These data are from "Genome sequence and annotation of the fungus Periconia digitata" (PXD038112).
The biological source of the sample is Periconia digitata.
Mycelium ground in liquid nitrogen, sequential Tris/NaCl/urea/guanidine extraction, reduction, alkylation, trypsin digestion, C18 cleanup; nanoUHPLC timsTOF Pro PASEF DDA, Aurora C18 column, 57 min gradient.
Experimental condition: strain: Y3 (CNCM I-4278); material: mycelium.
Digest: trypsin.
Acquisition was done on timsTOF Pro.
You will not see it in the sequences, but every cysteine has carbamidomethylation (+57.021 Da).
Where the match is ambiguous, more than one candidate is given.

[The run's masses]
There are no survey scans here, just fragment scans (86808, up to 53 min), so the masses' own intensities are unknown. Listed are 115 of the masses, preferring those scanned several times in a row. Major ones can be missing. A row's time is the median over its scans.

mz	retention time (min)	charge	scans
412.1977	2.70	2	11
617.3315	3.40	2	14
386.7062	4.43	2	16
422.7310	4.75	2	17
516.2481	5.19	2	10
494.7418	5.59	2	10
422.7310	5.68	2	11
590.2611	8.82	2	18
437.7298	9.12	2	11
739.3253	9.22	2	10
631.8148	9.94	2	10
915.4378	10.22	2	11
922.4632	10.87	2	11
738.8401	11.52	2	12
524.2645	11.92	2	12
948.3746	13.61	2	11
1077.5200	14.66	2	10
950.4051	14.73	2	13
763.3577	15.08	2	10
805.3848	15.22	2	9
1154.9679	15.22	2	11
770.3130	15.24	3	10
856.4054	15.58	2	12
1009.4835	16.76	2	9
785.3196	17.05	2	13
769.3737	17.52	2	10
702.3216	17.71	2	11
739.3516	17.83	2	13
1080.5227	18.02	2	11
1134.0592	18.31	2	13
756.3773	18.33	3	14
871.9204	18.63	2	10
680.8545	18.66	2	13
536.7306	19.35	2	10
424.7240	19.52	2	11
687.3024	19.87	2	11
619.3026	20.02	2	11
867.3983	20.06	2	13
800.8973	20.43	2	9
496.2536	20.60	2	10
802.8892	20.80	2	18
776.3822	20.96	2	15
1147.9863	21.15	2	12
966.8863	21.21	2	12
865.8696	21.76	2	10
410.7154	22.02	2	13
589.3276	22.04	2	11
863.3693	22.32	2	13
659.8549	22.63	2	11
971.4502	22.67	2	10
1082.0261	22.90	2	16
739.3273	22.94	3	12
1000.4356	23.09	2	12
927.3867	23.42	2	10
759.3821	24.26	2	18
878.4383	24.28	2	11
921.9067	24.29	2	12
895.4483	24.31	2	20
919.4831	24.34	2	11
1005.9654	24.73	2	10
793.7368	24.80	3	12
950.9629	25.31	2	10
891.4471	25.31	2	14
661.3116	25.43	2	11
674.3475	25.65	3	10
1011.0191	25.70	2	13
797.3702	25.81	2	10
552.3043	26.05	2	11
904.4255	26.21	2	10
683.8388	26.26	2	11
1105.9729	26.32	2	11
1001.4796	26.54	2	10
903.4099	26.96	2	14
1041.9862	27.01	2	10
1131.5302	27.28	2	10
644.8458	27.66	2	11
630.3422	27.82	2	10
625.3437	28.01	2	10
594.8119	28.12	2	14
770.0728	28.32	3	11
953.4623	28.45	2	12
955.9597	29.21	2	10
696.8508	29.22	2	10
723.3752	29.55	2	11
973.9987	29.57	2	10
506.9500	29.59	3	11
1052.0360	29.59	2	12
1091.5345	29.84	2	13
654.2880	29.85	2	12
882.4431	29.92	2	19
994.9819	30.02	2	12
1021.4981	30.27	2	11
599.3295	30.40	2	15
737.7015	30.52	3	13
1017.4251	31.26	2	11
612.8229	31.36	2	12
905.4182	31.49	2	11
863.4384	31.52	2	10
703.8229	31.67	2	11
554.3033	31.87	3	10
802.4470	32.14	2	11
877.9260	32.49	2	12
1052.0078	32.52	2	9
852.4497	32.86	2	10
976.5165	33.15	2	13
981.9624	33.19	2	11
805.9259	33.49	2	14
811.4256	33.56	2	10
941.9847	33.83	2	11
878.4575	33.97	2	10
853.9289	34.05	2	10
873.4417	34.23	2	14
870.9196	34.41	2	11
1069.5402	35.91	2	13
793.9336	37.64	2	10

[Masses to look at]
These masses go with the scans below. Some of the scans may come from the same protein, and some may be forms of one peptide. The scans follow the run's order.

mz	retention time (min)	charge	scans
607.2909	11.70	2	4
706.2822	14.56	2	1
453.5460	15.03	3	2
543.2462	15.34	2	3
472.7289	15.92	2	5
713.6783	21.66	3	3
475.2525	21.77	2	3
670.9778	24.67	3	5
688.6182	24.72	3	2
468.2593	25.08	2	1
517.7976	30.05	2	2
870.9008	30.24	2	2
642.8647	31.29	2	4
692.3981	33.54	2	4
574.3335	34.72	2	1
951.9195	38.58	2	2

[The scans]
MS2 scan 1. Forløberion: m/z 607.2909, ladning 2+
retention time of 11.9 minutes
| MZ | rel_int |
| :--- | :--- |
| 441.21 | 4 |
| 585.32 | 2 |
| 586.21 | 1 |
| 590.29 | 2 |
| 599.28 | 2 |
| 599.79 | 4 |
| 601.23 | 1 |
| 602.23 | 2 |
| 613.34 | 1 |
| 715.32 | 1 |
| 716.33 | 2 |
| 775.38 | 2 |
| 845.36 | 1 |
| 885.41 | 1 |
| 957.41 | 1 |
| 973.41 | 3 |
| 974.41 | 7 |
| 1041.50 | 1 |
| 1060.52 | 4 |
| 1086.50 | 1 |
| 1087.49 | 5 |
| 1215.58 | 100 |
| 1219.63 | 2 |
Likeliest peptide: KLEELCPSTH
Reliability: 60%
Peak assignments:
441.21: y4
601.23: y5
1041.50: b9-17

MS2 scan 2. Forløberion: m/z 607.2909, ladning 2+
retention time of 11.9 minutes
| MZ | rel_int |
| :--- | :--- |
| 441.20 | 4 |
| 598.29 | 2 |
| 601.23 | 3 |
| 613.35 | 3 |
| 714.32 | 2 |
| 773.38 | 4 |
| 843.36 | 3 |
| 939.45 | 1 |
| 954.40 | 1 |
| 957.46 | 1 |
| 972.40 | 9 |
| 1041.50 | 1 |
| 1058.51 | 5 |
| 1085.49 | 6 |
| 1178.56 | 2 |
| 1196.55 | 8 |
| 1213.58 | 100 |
Likeliest peptide: KLEELCPSTH
Reliability: 99%
Peak assignments:
441.20: y4
601.23: y5
714.32: y6
843.36: y7
972.40: y8
1085.49: y9
613.35: b5
773.38: b6
957.46: b8
1058.51: b9
954.40: y8-18
939.45: b8-18
598.29: prec-18^2
1213.58: prec

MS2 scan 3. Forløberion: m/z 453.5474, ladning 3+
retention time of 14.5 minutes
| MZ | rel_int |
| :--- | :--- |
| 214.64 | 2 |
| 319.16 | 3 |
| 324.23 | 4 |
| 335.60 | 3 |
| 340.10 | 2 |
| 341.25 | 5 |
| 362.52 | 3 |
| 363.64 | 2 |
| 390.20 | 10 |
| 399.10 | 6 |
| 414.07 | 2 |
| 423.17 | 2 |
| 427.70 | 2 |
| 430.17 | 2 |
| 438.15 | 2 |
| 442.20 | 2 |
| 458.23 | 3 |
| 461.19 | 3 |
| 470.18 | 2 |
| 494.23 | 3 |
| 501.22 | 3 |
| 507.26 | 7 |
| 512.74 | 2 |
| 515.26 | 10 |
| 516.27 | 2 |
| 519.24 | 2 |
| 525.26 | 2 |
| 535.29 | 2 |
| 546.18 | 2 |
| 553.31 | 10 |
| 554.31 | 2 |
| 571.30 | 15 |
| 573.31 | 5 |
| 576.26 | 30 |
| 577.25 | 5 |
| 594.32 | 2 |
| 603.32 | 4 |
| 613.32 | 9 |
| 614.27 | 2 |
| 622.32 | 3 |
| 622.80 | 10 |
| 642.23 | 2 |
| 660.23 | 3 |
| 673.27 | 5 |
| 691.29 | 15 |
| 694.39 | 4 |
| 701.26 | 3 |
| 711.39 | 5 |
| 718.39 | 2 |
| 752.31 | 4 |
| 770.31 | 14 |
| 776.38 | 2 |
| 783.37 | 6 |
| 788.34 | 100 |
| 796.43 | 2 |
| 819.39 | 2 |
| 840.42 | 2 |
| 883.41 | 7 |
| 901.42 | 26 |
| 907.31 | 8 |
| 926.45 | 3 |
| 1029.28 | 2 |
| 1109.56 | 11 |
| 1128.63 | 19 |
Likeliest peptide: DDVKLPDGEAGDK
Reliability: 99%
Peak assignments:
319.16: y3
390.20: y4
519.24: y5
576.26: y6
691.29: y7
788.34: y8
901.42: y9
515.26: y10^2
622.32: y12^2
458.23: b4
571.30: b5
840.42: b8
673.27: y7-18
883.41: y9-18
442.20: y9-18^2
341.25: internal-VKL

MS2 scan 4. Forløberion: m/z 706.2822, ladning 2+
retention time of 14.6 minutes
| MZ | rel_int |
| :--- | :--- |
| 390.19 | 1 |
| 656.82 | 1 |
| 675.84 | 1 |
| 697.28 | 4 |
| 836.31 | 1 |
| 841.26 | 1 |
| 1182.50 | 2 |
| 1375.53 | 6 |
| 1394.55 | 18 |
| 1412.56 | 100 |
Likeliest peptide: DDVKLPDGEAGDK and an iron(III) ion in place of three protons (+52.911 Da), position not fixed by the fragments
Reliability: 40%
Peak assignments:
390.19: y4
841.26: y8
836.31: b7
697.28: prec-18^2

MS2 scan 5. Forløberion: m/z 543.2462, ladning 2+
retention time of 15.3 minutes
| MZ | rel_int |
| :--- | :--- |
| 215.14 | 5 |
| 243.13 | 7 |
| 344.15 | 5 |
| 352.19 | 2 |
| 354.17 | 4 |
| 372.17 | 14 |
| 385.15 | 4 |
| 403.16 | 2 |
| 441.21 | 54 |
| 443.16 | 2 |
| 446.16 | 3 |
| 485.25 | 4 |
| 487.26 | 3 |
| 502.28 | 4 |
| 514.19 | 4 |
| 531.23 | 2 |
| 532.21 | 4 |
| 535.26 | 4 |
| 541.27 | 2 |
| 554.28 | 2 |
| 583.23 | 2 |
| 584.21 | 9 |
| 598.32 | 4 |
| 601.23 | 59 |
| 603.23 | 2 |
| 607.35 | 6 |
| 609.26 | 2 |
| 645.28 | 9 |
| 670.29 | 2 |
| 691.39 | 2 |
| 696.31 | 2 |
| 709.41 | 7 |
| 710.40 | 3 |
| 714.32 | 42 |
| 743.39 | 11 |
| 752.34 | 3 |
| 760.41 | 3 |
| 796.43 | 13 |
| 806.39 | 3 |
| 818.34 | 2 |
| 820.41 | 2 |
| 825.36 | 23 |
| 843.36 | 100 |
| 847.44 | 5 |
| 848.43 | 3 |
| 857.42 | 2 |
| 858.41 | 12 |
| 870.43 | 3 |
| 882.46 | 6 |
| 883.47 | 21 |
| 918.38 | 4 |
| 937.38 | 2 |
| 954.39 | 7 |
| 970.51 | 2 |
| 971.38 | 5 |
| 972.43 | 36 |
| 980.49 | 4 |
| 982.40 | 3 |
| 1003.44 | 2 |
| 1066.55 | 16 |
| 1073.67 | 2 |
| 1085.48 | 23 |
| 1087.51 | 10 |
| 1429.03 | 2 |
Relative to scan 2, the neutral mass is about 128.09 Da lighter. Shared peaks include that scan's y4, y5, y6 and y7. Shifted by that mass: that scan's b5 to 485.25 (b4 here), b6 to 645.28 (b5 here).
Likeliest peptide: LEELCPSTH
Reliability: 99%
Peak assignments:
344.15: y3
441.21: y4
601.23: y5
714.32: y6
843.36: y7
972.43: y8
243.13: b2
372.17: b3
485.25: b4
645.28: b5
583.23: y5-18
696.31: y6-18
825.36: y7-18
954.39: y8-18
354.17: b3-18
215.14: a2
1085.48: prec
385.15: internal-ELC-18
403.16: internal-ELC
532.21: internal-EELC

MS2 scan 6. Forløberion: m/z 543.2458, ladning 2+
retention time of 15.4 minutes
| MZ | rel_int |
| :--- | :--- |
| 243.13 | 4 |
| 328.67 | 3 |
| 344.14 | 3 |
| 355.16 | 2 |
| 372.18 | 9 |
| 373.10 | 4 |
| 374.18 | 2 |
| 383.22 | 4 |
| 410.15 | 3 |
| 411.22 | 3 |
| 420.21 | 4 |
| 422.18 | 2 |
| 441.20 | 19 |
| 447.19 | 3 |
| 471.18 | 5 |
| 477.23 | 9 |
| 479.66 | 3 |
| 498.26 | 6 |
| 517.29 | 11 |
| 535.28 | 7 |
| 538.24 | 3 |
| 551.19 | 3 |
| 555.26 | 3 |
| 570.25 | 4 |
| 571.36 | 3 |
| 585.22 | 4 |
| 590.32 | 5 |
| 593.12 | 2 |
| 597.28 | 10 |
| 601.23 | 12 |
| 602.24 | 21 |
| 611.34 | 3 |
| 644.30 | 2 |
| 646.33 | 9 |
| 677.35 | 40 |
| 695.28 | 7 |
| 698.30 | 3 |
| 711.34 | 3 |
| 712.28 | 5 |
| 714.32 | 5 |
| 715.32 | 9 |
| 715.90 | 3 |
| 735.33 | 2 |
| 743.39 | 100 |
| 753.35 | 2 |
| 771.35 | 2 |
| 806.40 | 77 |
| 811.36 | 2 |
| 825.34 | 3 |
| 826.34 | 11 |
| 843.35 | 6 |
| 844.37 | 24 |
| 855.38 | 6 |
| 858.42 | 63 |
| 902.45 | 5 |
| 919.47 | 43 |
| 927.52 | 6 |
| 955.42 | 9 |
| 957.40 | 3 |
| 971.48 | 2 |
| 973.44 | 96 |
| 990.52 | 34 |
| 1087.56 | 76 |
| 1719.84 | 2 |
The same precursor as scan 5 and at about the same time. The peaks in common include that scan's b2, b3, y4, y5, y6 and y7.
Likeliest peptide: LEELCPSTH
Reliability: 50%
Peak assignments:
441.20: y4
601.23: y5
714.32: y6
843.35: y7
422.18: y7^2
243.13: b2
372.18: b3
825.34: y7-18
811.36: b7-18

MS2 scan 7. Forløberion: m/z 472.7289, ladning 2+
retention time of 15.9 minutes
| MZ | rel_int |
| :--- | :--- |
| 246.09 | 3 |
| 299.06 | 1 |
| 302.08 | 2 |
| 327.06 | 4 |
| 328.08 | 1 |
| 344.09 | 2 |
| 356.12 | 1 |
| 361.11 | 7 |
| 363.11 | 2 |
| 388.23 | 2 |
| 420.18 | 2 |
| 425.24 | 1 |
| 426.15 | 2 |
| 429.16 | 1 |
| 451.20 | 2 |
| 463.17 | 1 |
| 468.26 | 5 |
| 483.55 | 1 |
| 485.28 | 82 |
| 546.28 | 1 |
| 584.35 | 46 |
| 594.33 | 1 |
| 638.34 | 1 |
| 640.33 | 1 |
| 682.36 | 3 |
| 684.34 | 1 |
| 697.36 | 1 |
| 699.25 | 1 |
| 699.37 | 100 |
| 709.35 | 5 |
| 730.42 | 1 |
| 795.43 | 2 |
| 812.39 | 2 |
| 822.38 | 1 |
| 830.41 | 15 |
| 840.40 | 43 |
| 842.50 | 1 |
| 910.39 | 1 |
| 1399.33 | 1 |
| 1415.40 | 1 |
Likeliest peptide: NMDVPNVR
Reliability: 99%
Peak assignments:
388.23: y3
485.28: y4
584.35: y5
699.37: y6
830.41: y7
361.11: b3
344.09: b3-17

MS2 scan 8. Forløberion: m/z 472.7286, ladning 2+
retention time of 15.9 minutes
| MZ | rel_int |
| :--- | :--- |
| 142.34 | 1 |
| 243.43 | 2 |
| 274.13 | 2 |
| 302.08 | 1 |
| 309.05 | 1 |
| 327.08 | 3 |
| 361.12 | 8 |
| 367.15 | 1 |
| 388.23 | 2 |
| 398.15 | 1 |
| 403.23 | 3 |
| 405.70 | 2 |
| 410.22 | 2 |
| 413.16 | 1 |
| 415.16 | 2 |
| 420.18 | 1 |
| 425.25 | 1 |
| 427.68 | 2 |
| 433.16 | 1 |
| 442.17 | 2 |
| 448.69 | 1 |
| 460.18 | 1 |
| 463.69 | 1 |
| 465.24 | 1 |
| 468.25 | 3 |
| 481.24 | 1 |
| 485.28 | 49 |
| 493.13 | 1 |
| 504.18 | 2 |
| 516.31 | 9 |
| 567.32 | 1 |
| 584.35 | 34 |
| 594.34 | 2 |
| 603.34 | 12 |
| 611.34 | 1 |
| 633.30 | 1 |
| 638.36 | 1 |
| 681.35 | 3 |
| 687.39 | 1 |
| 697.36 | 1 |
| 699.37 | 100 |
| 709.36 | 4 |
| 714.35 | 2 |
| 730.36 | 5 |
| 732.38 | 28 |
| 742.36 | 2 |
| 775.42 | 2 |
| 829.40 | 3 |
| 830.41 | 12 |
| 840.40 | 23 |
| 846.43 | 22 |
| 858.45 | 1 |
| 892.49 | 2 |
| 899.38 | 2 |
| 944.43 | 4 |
Same precursor as scan 7 and at about the same time. The peaks in common include that scan's b3, y3, y4, y5, y6 and y7.
Likeliest peptide: NMDVPNVR
Reliability: 99%
Peak assignments:
388.23: y3
485.28: y4
584.35: y5
699.37: y6
830.41: y7
361.12: b3
460.18: b4
468.25: y4-17
567.32: y5-17
681.35: y6-18
442.17: b4-18

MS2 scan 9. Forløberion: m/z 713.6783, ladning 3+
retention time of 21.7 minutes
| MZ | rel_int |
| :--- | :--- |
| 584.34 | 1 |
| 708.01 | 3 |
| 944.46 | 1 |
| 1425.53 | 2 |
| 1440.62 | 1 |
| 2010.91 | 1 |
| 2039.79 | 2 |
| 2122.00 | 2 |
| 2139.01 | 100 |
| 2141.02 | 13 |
Likeliest peptide: KLEELCPSTHNMDVPNVR
Reliability: 60%
Peak assignments:
584.34: y5
944.46: y8
2010.91: y17
708.01: prec-17^3

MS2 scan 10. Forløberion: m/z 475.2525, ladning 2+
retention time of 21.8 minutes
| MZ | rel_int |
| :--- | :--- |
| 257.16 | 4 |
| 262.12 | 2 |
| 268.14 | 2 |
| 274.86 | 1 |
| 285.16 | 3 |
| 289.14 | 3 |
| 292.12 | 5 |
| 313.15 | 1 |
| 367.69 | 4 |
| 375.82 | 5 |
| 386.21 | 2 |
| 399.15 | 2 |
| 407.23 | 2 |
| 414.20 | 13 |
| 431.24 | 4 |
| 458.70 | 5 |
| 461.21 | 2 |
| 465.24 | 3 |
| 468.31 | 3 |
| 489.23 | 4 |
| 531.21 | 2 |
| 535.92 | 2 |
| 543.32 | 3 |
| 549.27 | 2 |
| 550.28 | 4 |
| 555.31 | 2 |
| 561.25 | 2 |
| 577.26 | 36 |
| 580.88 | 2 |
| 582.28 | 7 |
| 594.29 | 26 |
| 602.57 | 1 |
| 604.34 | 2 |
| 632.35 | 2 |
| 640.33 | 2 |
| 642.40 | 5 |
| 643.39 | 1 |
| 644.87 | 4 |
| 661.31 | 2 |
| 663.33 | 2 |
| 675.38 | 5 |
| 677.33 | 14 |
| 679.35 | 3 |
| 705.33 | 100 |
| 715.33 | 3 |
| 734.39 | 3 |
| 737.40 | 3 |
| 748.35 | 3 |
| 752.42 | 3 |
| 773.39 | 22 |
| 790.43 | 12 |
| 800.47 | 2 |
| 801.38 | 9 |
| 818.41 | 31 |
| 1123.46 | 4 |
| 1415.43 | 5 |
Likeliest peptide: RQEYQLL
Reliability: 90%
Peak assignments:
285.16: b2
414.20: b3
577.26: b4
289.14: b4^2
705.33: b5
818.41: b6
268.14: b2-17
801.38: b6-17
386.21: a3
549.27: a4
677.33: a5
292.12: internal-YQ

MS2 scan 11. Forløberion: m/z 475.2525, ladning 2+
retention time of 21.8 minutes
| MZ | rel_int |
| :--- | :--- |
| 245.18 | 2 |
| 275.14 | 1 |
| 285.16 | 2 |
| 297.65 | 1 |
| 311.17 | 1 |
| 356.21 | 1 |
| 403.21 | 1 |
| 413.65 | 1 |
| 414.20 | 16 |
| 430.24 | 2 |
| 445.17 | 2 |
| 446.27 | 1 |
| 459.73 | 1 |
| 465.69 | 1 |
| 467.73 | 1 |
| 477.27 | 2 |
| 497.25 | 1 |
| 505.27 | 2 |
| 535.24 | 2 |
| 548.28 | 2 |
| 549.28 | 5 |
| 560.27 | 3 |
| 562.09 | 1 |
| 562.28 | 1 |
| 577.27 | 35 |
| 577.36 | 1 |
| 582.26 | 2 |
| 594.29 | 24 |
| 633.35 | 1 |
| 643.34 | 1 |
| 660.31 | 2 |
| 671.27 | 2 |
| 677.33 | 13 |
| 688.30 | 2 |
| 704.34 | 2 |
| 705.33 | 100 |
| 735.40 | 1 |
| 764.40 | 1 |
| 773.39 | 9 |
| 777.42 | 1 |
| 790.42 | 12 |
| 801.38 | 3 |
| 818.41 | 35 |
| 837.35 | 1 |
Same precursor as scan 10 and at about the same time. The peaks in common include scan 10's b2, b3, b4, b5 and b6.
Likeliest peptide: RQEYQLL
Reliability: 98%
Peak assignments:
245.18: y2
285.16: b2
414.20: b3
577.27: b4
705.33: b5
818.41: b6
356.21: y3-17
688.30: b5-17
801.38: b6-17
549.28: a4
677.33: a5

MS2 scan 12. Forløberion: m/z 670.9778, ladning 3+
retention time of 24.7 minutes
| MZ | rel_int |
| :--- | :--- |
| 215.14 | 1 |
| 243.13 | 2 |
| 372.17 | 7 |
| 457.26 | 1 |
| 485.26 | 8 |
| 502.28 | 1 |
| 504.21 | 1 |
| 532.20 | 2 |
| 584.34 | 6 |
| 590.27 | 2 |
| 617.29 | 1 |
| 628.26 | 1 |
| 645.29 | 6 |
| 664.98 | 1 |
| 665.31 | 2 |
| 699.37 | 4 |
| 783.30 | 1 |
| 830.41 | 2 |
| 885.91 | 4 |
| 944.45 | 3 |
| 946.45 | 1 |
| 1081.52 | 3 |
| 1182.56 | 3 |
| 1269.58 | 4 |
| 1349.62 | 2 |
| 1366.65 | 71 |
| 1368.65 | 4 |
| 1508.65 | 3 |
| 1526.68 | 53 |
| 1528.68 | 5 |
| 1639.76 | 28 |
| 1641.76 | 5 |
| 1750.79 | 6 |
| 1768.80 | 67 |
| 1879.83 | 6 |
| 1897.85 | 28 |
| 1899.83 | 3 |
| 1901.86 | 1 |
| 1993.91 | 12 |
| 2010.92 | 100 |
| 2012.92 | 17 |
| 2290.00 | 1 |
Compared with scan 5, the neutral mass is about 925.43 Da heavier. The peaks in common include that scan's b2, b3, b4 and b5. Moved by the same mass: that scan's y3 to 1269.58 (y11 here), y4 to 1366.65 (y12 here), y6 to 1639.76 (y14 here), y7 to 1768.80 (y15 here), y8 to 1897.85 (y16 here).
Likeliest peptide: LEELCPSTHNMDVPNVR
Reliability: 99%
Peak assignments:
584.34: y5
699.37: y6
830.41: y7
944.45: y8
1081.52: y9
1182.56: y10
1269.58: y11
1366.65: y12
1639.76: y14
1768.80: y15
590.27: y15^3
1897.85: y16
243.13: b2
372.17: b3
485.26: b4
645.29: b5
1526.68: b13
1349.62: y12-17
1750.79: y15-18
1879.83: y16-18
1508.65: b13-18
215.14: a2
617.29: a5
664.98: prec-18^3
665.31: prec-17^3
2010.92: prec
532.20: internal-EELC

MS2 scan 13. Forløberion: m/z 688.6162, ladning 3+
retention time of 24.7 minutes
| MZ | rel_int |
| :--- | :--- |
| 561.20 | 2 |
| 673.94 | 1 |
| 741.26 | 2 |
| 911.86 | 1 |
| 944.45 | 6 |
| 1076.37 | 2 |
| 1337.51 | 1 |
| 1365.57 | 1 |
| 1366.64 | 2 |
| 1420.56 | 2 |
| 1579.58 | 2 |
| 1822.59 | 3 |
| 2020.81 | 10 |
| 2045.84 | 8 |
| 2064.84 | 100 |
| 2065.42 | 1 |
Likeliest peptide: LEELCPSTHNMDVPNVR with an iron(III) ion in place of three protons (+52.911 Da); the site is not settled
Reliability: 25%
Peak assignments:
944.45: y8
1366.64: y12
1579.58: b13

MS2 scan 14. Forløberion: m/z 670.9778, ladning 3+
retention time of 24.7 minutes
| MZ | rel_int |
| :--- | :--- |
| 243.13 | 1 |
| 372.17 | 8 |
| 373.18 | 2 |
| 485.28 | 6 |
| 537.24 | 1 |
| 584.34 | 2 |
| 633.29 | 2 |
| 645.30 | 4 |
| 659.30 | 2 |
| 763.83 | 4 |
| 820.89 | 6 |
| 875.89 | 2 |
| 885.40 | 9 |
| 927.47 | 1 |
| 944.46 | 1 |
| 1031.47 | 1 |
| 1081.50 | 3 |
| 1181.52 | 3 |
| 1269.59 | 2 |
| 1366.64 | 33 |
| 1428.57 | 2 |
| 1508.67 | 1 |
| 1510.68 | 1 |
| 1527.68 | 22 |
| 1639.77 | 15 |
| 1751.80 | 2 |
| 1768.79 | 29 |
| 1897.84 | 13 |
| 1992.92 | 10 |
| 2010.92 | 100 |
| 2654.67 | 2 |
The same precursor as scan 12 and at about the same time. Recurring here: scan 12's y5, y8, y9, y11, y12, y14, y15 and y16.
Likeliest peptide: LEELCPSTHNMDVPNVR
Reliability: 99%
Peak assignments:
485.28: y4
584.34: y5
944.46: y8
1081.50: y9
1269.59: y11
1366.64: y12
1639.77: y14
1768.79: y15
1897.84: y16
633.29: y16^3
372.17: b3
645.30: b5
1181.52: b10
763.83: b13^2
1751.80: y15-17
875.89: y15-18^2
1508.67: b13-18
2010.92: prec

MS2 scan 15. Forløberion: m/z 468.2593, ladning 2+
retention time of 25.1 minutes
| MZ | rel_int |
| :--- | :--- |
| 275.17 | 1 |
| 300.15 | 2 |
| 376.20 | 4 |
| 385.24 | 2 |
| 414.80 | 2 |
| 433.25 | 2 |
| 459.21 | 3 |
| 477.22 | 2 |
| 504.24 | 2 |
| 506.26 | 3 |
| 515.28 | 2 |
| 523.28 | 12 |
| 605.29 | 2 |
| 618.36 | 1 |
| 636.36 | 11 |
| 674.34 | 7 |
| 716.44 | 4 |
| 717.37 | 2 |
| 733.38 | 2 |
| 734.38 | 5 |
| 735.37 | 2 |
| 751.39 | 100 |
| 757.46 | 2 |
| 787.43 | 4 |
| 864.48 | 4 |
Likeliest peptide: AIDIFTQK
Reliability: 99%
Peak assignments:
275.17: y2
523.28: y4
636.36: y5
751.39: y6
376.20: y6^2
864.48: y7
300.15: b3
506.26: y4-17
618.36: y5-18
733.38: y6-18

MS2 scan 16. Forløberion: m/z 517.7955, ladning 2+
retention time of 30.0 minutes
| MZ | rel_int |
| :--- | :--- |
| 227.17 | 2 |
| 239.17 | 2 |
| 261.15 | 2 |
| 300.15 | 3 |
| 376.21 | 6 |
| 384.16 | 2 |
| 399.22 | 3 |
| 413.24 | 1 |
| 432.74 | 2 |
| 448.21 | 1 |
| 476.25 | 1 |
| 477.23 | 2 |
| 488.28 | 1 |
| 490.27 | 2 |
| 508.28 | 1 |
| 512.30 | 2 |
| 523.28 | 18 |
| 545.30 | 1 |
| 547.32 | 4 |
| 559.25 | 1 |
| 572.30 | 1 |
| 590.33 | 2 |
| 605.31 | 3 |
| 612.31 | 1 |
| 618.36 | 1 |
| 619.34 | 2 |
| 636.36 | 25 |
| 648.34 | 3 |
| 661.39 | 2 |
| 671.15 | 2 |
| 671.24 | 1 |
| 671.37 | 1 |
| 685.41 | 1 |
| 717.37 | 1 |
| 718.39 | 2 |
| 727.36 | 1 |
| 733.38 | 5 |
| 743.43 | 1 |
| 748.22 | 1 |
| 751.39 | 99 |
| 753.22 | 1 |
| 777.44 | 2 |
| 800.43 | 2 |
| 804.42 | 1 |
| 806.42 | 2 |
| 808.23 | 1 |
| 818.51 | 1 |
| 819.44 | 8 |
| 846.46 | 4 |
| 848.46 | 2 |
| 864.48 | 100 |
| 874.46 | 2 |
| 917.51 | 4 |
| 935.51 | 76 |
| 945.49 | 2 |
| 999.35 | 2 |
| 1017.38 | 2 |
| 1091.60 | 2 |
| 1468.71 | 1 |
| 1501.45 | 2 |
Relative to scan 15, this peptide measures about 99.07 Da heavier. Shared peaks include scan 15's y4, y5, y6 and y7. Shifted by that mass: scan 15's b3 to 399.22 (b4 here).
Likeliest peptide: VAIDIFTQK
Reliability: 99%
Peak assignments:
376.21: y3
523.28: y4
636.36: y5
751.39: y6
864.48: y7
432.74: y7^2
935.51: y8
399.22: b4
512.30: b5
618.36: y5-18
619.34: y5-17
733.38: y6-18
846.46: y7-18
917.51: y8-18
300.15: internal-AID
413.24: internal-AIDI
490.27: internal-IFTQ

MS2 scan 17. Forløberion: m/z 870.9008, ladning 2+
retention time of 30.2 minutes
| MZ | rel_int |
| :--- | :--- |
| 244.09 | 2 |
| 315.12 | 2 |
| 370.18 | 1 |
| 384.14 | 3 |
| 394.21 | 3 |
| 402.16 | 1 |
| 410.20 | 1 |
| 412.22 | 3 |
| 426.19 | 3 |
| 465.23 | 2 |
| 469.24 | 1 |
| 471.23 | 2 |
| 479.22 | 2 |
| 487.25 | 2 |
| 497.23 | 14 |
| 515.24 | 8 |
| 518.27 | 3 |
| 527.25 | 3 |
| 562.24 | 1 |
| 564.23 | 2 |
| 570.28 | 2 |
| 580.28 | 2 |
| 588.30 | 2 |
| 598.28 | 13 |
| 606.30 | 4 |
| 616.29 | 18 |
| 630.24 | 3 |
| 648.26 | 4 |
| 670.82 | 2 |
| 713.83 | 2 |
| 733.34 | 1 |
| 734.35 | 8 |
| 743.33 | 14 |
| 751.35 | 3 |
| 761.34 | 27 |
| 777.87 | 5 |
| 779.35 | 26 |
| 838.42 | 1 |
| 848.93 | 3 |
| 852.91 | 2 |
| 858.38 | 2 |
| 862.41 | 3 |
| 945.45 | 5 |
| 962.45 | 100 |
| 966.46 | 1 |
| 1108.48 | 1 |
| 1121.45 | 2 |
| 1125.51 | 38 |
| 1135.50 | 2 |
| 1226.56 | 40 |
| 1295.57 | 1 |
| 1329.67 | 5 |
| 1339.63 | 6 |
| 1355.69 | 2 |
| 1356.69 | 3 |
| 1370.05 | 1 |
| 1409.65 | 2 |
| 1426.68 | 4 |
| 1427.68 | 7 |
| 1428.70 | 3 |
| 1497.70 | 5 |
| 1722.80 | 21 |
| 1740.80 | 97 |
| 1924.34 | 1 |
Likeliest peptide: DAGASLTYPMQCSALR
Reliability: 99%
Peak assignments:
606.30: y5
734.35: y6
962.45: y8
1125.51: y9
1226.56: y10
1339.63: y11
1426.68: y12
713.83: y12^2
1497.70: y13
777.87: y14^2
244.09: b3
315.12: b4
402.16: b5
515.24: b6
616.29: b7
779.35: b8
1135.50: b11
588.30: y5-18
1108.48: y9-17
1409.65: y12-17
384.14: b5-18
497.23: b6-18
598.28: b7-18
761.34: b8-18
858.38: b9-18
487.25: a6
751.35: a8
1740.80: prec
465.23: internal-SLTY
1427.68: y12+i

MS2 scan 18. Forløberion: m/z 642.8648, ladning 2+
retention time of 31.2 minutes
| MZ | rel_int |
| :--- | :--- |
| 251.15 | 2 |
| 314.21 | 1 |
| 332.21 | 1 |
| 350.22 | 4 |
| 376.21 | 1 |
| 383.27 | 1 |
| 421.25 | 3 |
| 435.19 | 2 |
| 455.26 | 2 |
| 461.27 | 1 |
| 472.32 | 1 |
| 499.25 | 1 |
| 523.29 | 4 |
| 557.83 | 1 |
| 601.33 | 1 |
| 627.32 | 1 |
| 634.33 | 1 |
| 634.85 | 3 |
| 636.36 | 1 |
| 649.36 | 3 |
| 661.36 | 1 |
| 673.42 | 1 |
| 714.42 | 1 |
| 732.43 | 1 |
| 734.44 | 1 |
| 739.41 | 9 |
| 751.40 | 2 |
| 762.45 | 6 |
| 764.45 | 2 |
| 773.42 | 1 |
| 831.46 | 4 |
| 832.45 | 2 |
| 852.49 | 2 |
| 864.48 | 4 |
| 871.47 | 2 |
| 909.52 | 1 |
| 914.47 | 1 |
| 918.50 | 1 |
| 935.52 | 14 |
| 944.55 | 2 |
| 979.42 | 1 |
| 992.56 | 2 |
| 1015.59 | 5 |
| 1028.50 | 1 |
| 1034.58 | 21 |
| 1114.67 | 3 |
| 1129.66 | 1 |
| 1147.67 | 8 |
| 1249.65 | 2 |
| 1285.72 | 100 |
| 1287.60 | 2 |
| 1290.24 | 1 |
Against scan 16, this peptide measures about 250.14 Da heavier. The peaks in common include that scan's y3, y4, y5, y6, y7 and y8. Shifted by that mass: scan 16's b4 to 649.36 (b6 here), b5 to 762.45 (b7 here).
Likeliest peptide: HLVAIDIFTQK
Reliability: 99%
Peak assignments:
376.21: y3
523.29: y4
636.36: y5
751.40: y6
864.48: y7
935.52: y8
1034.58: y9
1147.67: y10
251.15: b2
350.22: b3
421.25: b4
649.36: b6
762.45: b7
909.52: b8
455.26: b8^2
918.50: y8-17
1129.66: y10-18
332.21: b3-18
992.56: b9-18

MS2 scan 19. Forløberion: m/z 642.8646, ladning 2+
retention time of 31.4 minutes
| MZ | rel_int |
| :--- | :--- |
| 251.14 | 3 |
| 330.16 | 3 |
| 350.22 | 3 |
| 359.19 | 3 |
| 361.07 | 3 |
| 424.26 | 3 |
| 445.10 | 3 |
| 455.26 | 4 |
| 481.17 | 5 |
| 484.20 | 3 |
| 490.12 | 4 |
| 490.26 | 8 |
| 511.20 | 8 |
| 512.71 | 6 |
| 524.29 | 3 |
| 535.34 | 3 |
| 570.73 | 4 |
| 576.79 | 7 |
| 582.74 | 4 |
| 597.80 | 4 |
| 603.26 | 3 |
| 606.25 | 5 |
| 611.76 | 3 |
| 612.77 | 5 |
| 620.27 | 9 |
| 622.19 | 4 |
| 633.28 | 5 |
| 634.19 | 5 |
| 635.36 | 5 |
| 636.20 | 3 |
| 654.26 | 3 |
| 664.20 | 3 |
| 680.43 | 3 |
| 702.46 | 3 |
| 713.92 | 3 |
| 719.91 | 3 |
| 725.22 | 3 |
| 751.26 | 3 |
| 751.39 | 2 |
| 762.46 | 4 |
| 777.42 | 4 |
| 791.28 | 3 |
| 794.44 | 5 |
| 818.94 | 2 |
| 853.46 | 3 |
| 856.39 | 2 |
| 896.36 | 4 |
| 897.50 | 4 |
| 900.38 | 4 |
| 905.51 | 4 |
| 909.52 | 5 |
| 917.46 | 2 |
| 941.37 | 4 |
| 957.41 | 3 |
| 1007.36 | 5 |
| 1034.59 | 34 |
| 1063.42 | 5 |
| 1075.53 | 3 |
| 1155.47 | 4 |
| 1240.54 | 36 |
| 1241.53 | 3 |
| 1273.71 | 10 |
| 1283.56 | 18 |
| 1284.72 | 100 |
Likeliest peptide: HLVAIDIFTQK
Reliability: 40%
Peak assignments:
751.39: y6
1034.59: y9
350.22: b3
762.46: b7
909.52: b8
455.26: b8^2
359.19: y3-17
1284.72: prec

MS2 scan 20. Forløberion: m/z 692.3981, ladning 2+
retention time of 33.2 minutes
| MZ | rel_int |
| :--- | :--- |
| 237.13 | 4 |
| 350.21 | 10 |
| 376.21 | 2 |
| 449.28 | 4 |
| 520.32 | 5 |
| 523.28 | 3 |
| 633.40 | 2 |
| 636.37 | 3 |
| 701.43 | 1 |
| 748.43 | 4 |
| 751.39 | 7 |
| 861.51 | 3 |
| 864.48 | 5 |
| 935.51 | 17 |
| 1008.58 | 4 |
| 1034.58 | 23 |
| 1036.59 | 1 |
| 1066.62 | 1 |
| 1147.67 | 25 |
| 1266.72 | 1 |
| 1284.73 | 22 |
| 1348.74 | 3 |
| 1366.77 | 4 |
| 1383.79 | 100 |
Relative to scan 18, this peptide measures about 99.07 Da heavier. Shared peaks include that scan's y3, y4, y5, y6, y7, y8, y9 and y10. Moved by the same mass: that scan's b2 to 350.21 (b3 here), b3 to 449.28 (b4 here), b4 to 520.32 (b5 here), b6 to 748.43 (b7 here), b7 to 861.51 (b8 here).
Likeliest peptide: VHLVAIDIFTQK
Reliability: 99%
Peak assignments:
376.21: y3
523.28: y4
636.37: y5
751.39: y6
864.48: y7
935.51: y8
1034.58: y9
1147.67: y10
1284.73: y11
237.13: b2
350.21: b3
449.28: b4
520.32: b5
633.40: b6
748.43: b7
861.51: b8
1008.58: b9
1266.72: y11-18
1383.79: prec

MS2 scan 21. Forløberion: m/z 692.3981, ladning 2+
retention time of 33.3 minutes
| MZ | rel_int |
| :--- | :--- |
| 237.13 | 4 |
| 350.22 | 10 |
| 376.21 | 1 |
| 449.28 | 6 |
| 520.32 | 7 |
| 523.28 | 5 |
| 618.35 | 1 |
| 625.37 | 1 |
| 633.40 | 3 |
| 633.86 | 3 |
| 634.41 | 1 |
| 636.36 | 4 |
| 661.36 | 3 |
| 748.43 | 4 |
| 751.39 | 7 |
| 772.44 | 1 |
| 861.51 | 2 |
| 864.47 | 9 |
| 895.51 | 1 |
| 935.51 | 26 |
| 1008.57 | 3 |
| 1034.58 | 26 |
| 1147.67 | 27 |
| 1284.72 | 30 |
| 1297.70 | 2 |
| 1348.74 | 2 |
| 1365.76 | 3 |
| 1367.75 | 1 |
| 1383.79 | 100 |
The same precursor as scan 20 and at about the same time. Recurring here: scan 20's y4, y5, y6, y7, y8, y9, y10 and y11.
Likeliest peptide: VHLVAIDIFTQK
Reliability: 99%
Peak assignments:
376.21: y3
523.28: y4
636.36: y5
751.39: y6
864.47: y7
935.51: y8
1034.58: y9
1147.67: y10
1284.72: y11
237.13: b2
350.22: b3
449.28: b4
520.32: b5
633.40: b6
748.43: b7
861.51: b8
1008.57: b9
618.35: y5-18
633.86: y11-18^2
1383.79: prec

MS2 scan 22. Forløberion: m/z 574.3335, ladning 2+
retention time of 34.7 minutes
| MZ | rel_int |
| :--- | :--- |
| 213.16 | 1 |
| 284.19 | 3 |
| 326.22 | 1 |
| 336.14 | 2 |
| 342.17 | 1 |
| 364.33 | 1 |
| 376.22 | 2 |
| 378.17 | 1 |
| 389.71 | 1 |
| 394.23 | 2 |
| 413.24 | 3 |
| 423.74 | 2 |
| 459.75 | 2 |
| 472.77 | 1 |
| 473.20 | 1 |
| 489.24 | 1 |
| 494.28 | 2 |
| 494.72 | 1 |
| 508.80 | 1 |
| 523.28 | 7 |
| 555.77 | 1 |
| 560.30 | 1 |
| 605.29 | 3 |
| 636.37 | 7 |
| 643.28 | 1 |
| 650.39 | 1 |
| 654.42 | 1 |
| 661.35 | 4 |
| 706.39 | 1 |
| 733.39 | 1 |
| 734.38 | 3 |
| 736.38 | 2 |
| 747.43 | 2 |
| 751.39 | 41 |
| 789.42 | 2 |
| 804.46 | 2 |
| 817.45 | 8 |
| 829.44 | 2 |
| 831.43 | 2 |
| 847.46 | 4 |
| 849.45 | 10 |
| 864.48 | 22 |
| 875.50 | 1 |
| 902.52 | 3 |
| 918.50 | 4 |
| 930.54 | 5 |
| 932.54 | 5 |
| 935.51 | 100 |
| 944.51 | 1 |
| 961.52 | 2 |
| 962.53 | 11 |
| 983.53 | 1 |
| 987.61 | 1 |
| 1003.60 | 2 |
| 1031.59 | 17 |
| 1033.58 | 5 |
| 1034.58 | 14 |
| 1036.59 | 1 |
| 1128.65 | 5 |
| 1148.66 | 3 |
Against scan 16, the neutral mass is about 113.08 Da heavier. The peaks in common include scan 16's y4, y5, y6, y7 and y8.
Likeliest peptide: LVAIDIFTQK
Reliability: 99%
Peak assignments:
376.22: y3
523.28: y4
636.37: y5
751.39: y6
864.48: y7
935.51: y8
1034.58: y9
213.16: b2
284.19: b3
733.39: y6-18
734.38: y6-17
847.46: y7-17
423.74: y7-18^2
918.50: y8-17
459.75: y8-17^2
508.80: y9-18^2
413.24: internal-AIDI

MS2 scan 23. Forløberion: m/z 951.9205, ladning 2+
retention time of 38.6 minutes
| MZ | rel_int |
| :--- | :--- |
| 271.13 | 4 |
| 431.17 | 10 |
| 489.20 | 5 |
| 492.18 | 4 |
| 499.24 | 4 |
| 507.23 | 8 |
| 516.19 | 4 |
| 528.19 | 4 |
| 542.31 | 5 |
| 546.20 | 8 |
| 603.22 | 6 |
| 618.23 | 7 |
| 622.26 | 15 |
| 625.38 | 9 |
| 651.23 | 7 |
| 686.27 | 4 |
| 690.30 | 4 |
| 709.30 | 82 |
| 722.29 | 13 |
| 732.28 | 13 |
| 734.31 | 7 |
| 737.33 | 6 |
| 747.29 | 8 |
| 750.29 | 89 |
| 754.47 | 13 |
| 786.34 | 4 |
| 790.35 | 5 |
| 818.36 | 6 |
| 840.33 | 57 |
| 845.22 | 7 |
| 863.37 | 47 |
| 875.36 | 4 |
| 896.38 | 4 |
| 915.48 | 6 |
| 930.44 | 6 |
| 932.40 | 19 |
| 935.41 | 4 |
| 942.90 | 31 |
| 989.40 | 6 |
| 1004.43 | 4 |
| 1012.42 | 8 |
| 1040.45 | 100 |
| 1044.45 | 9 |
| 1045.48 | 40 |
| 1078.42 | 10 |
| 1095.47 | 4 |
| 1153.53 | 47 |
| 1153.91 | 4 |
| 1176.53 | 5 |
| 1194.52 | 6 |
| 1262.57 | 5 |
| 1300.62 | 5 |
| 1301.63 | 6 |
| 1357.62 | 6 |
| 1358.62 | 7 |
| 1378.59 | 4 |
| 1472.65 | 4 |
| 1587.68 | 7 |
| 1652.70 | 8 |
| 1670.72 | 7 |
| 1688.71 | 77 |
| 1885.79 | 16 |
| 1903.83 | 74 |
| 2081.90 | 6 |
Likeliest peptide: DVTDDGFLSLMSDDGSTK
Reliability: 99%
Peak assignments:
507.23: y5
622.26: y6
709.30: y7
840.33: y8
1040.45: y10
1153.53: y11
1357.62: y13
1472.65: y14
1587.68: y15
1688.71: y16
431.17: b4
546.20: b5
603.22: b6
750.29: b7
863.37: b8
1194.52: b11
935.41: y9-18
1670.72: y16-18
528.19: b5-18
732.28: b7-18
932.40: b9-18
1045.48: b10-18
1176.53: b11-18
1378.59: b13-18
722.29: a7
942.90: prec-18^2
1358.62: y13+i

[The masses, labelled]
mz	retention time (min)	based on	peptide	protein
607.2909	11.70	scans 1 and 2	KLEELCPSTH	Eukaryotic translation initiation factor 5A (A0A9W4UBJ8)
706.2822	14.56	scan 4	DDVKLPDGEAGDK with an iron(III) ion in place of three protons (+52.911 Da); the site is not settled (only a guess)	Eukaryotic translation initiation factor 5A (A0A9W4UBJ8), if the peptide is right
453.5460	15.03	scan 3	DDVKLPDGEAGDK	Eukaryotic translation initiation factor 5A (A0A9W4UBJ8)
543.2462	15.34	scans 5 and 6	LEELCPSTH	Eukaryotic translation initiation factor 5A (A0A9W4UBJ8)
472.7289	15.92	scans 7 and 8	NMDVPNVR	Eukaryotic translation initiation factor 5A (A0A9W4UBJ8)
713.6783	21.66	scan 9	KLEELCPSTHNMDVPNVR (uncertain)	Eukaryotic translation initiation factor 5A (A0A9W4UBJ8), if the peptide is right
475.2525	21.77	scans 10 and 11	RQEYQLL	Eukaryotic translation initiation factor 5A (A0A9W4UBJ8)
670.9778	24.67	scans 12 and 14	LEELCPSTHNMDVPNVR	Eukaryotic translation initiation factor 5A (A0A9W4UBJ8)
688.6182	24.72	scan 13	LEELCPSTHNMDVPNVR plus an iron(III) ion in place of three protons (+52.911 Da), site not determined (only a guess)	Eukaryotic translation initiation factor 5A (A0A9W4UBJ8), if the peptide is right
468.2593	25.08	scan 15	AIDIFTQK	Eukaryotic translation initiation factor 5A (A0A9W4UBJ8)
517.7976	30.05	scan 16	VAIDIFTQK	Eukaryotic translation initiation factor 5A (A0A9W4UBJ8)
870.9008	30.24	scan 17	DAGASLTYPMQCSALR	Eukaryotic translation initiation factor 5A (A0A9W4UBJ8)
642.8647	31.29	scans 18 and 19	HLVAIDIFTQK	Eukaryotic translation initiation factor 5A (A0A9W4UBJ8)
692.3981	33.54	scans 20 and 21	VHLVAIDIFTQK	Eukaryotic translation initiation factor 5A (A0A9W4UBJ8)
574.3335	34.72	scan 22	LVAIDIFTQK	Eukaryotic translation initiation factor 5A (A0A9W4UBJ8)
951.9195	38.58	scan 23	DVTDDGFLSLMSDDGSTK	Eukaryotic translation initiation factor 5A (A0A9W4UBJ8)

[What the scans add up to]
- Scans 2, 3, 5, 7, 8, 10, 11, 12, 14, 15, 16, 17, 18, 20, 21, 22 and 23: 13 peptides of Eukaryotic translation initiation factor 5A (PDIGIT_LOCUS4281, A0A9W4UBJ8). These scans cover residues 15-30 and 60-127 of its 162 residues. Scans 1, 4, 6, 9, 13 and 19 may belong here too.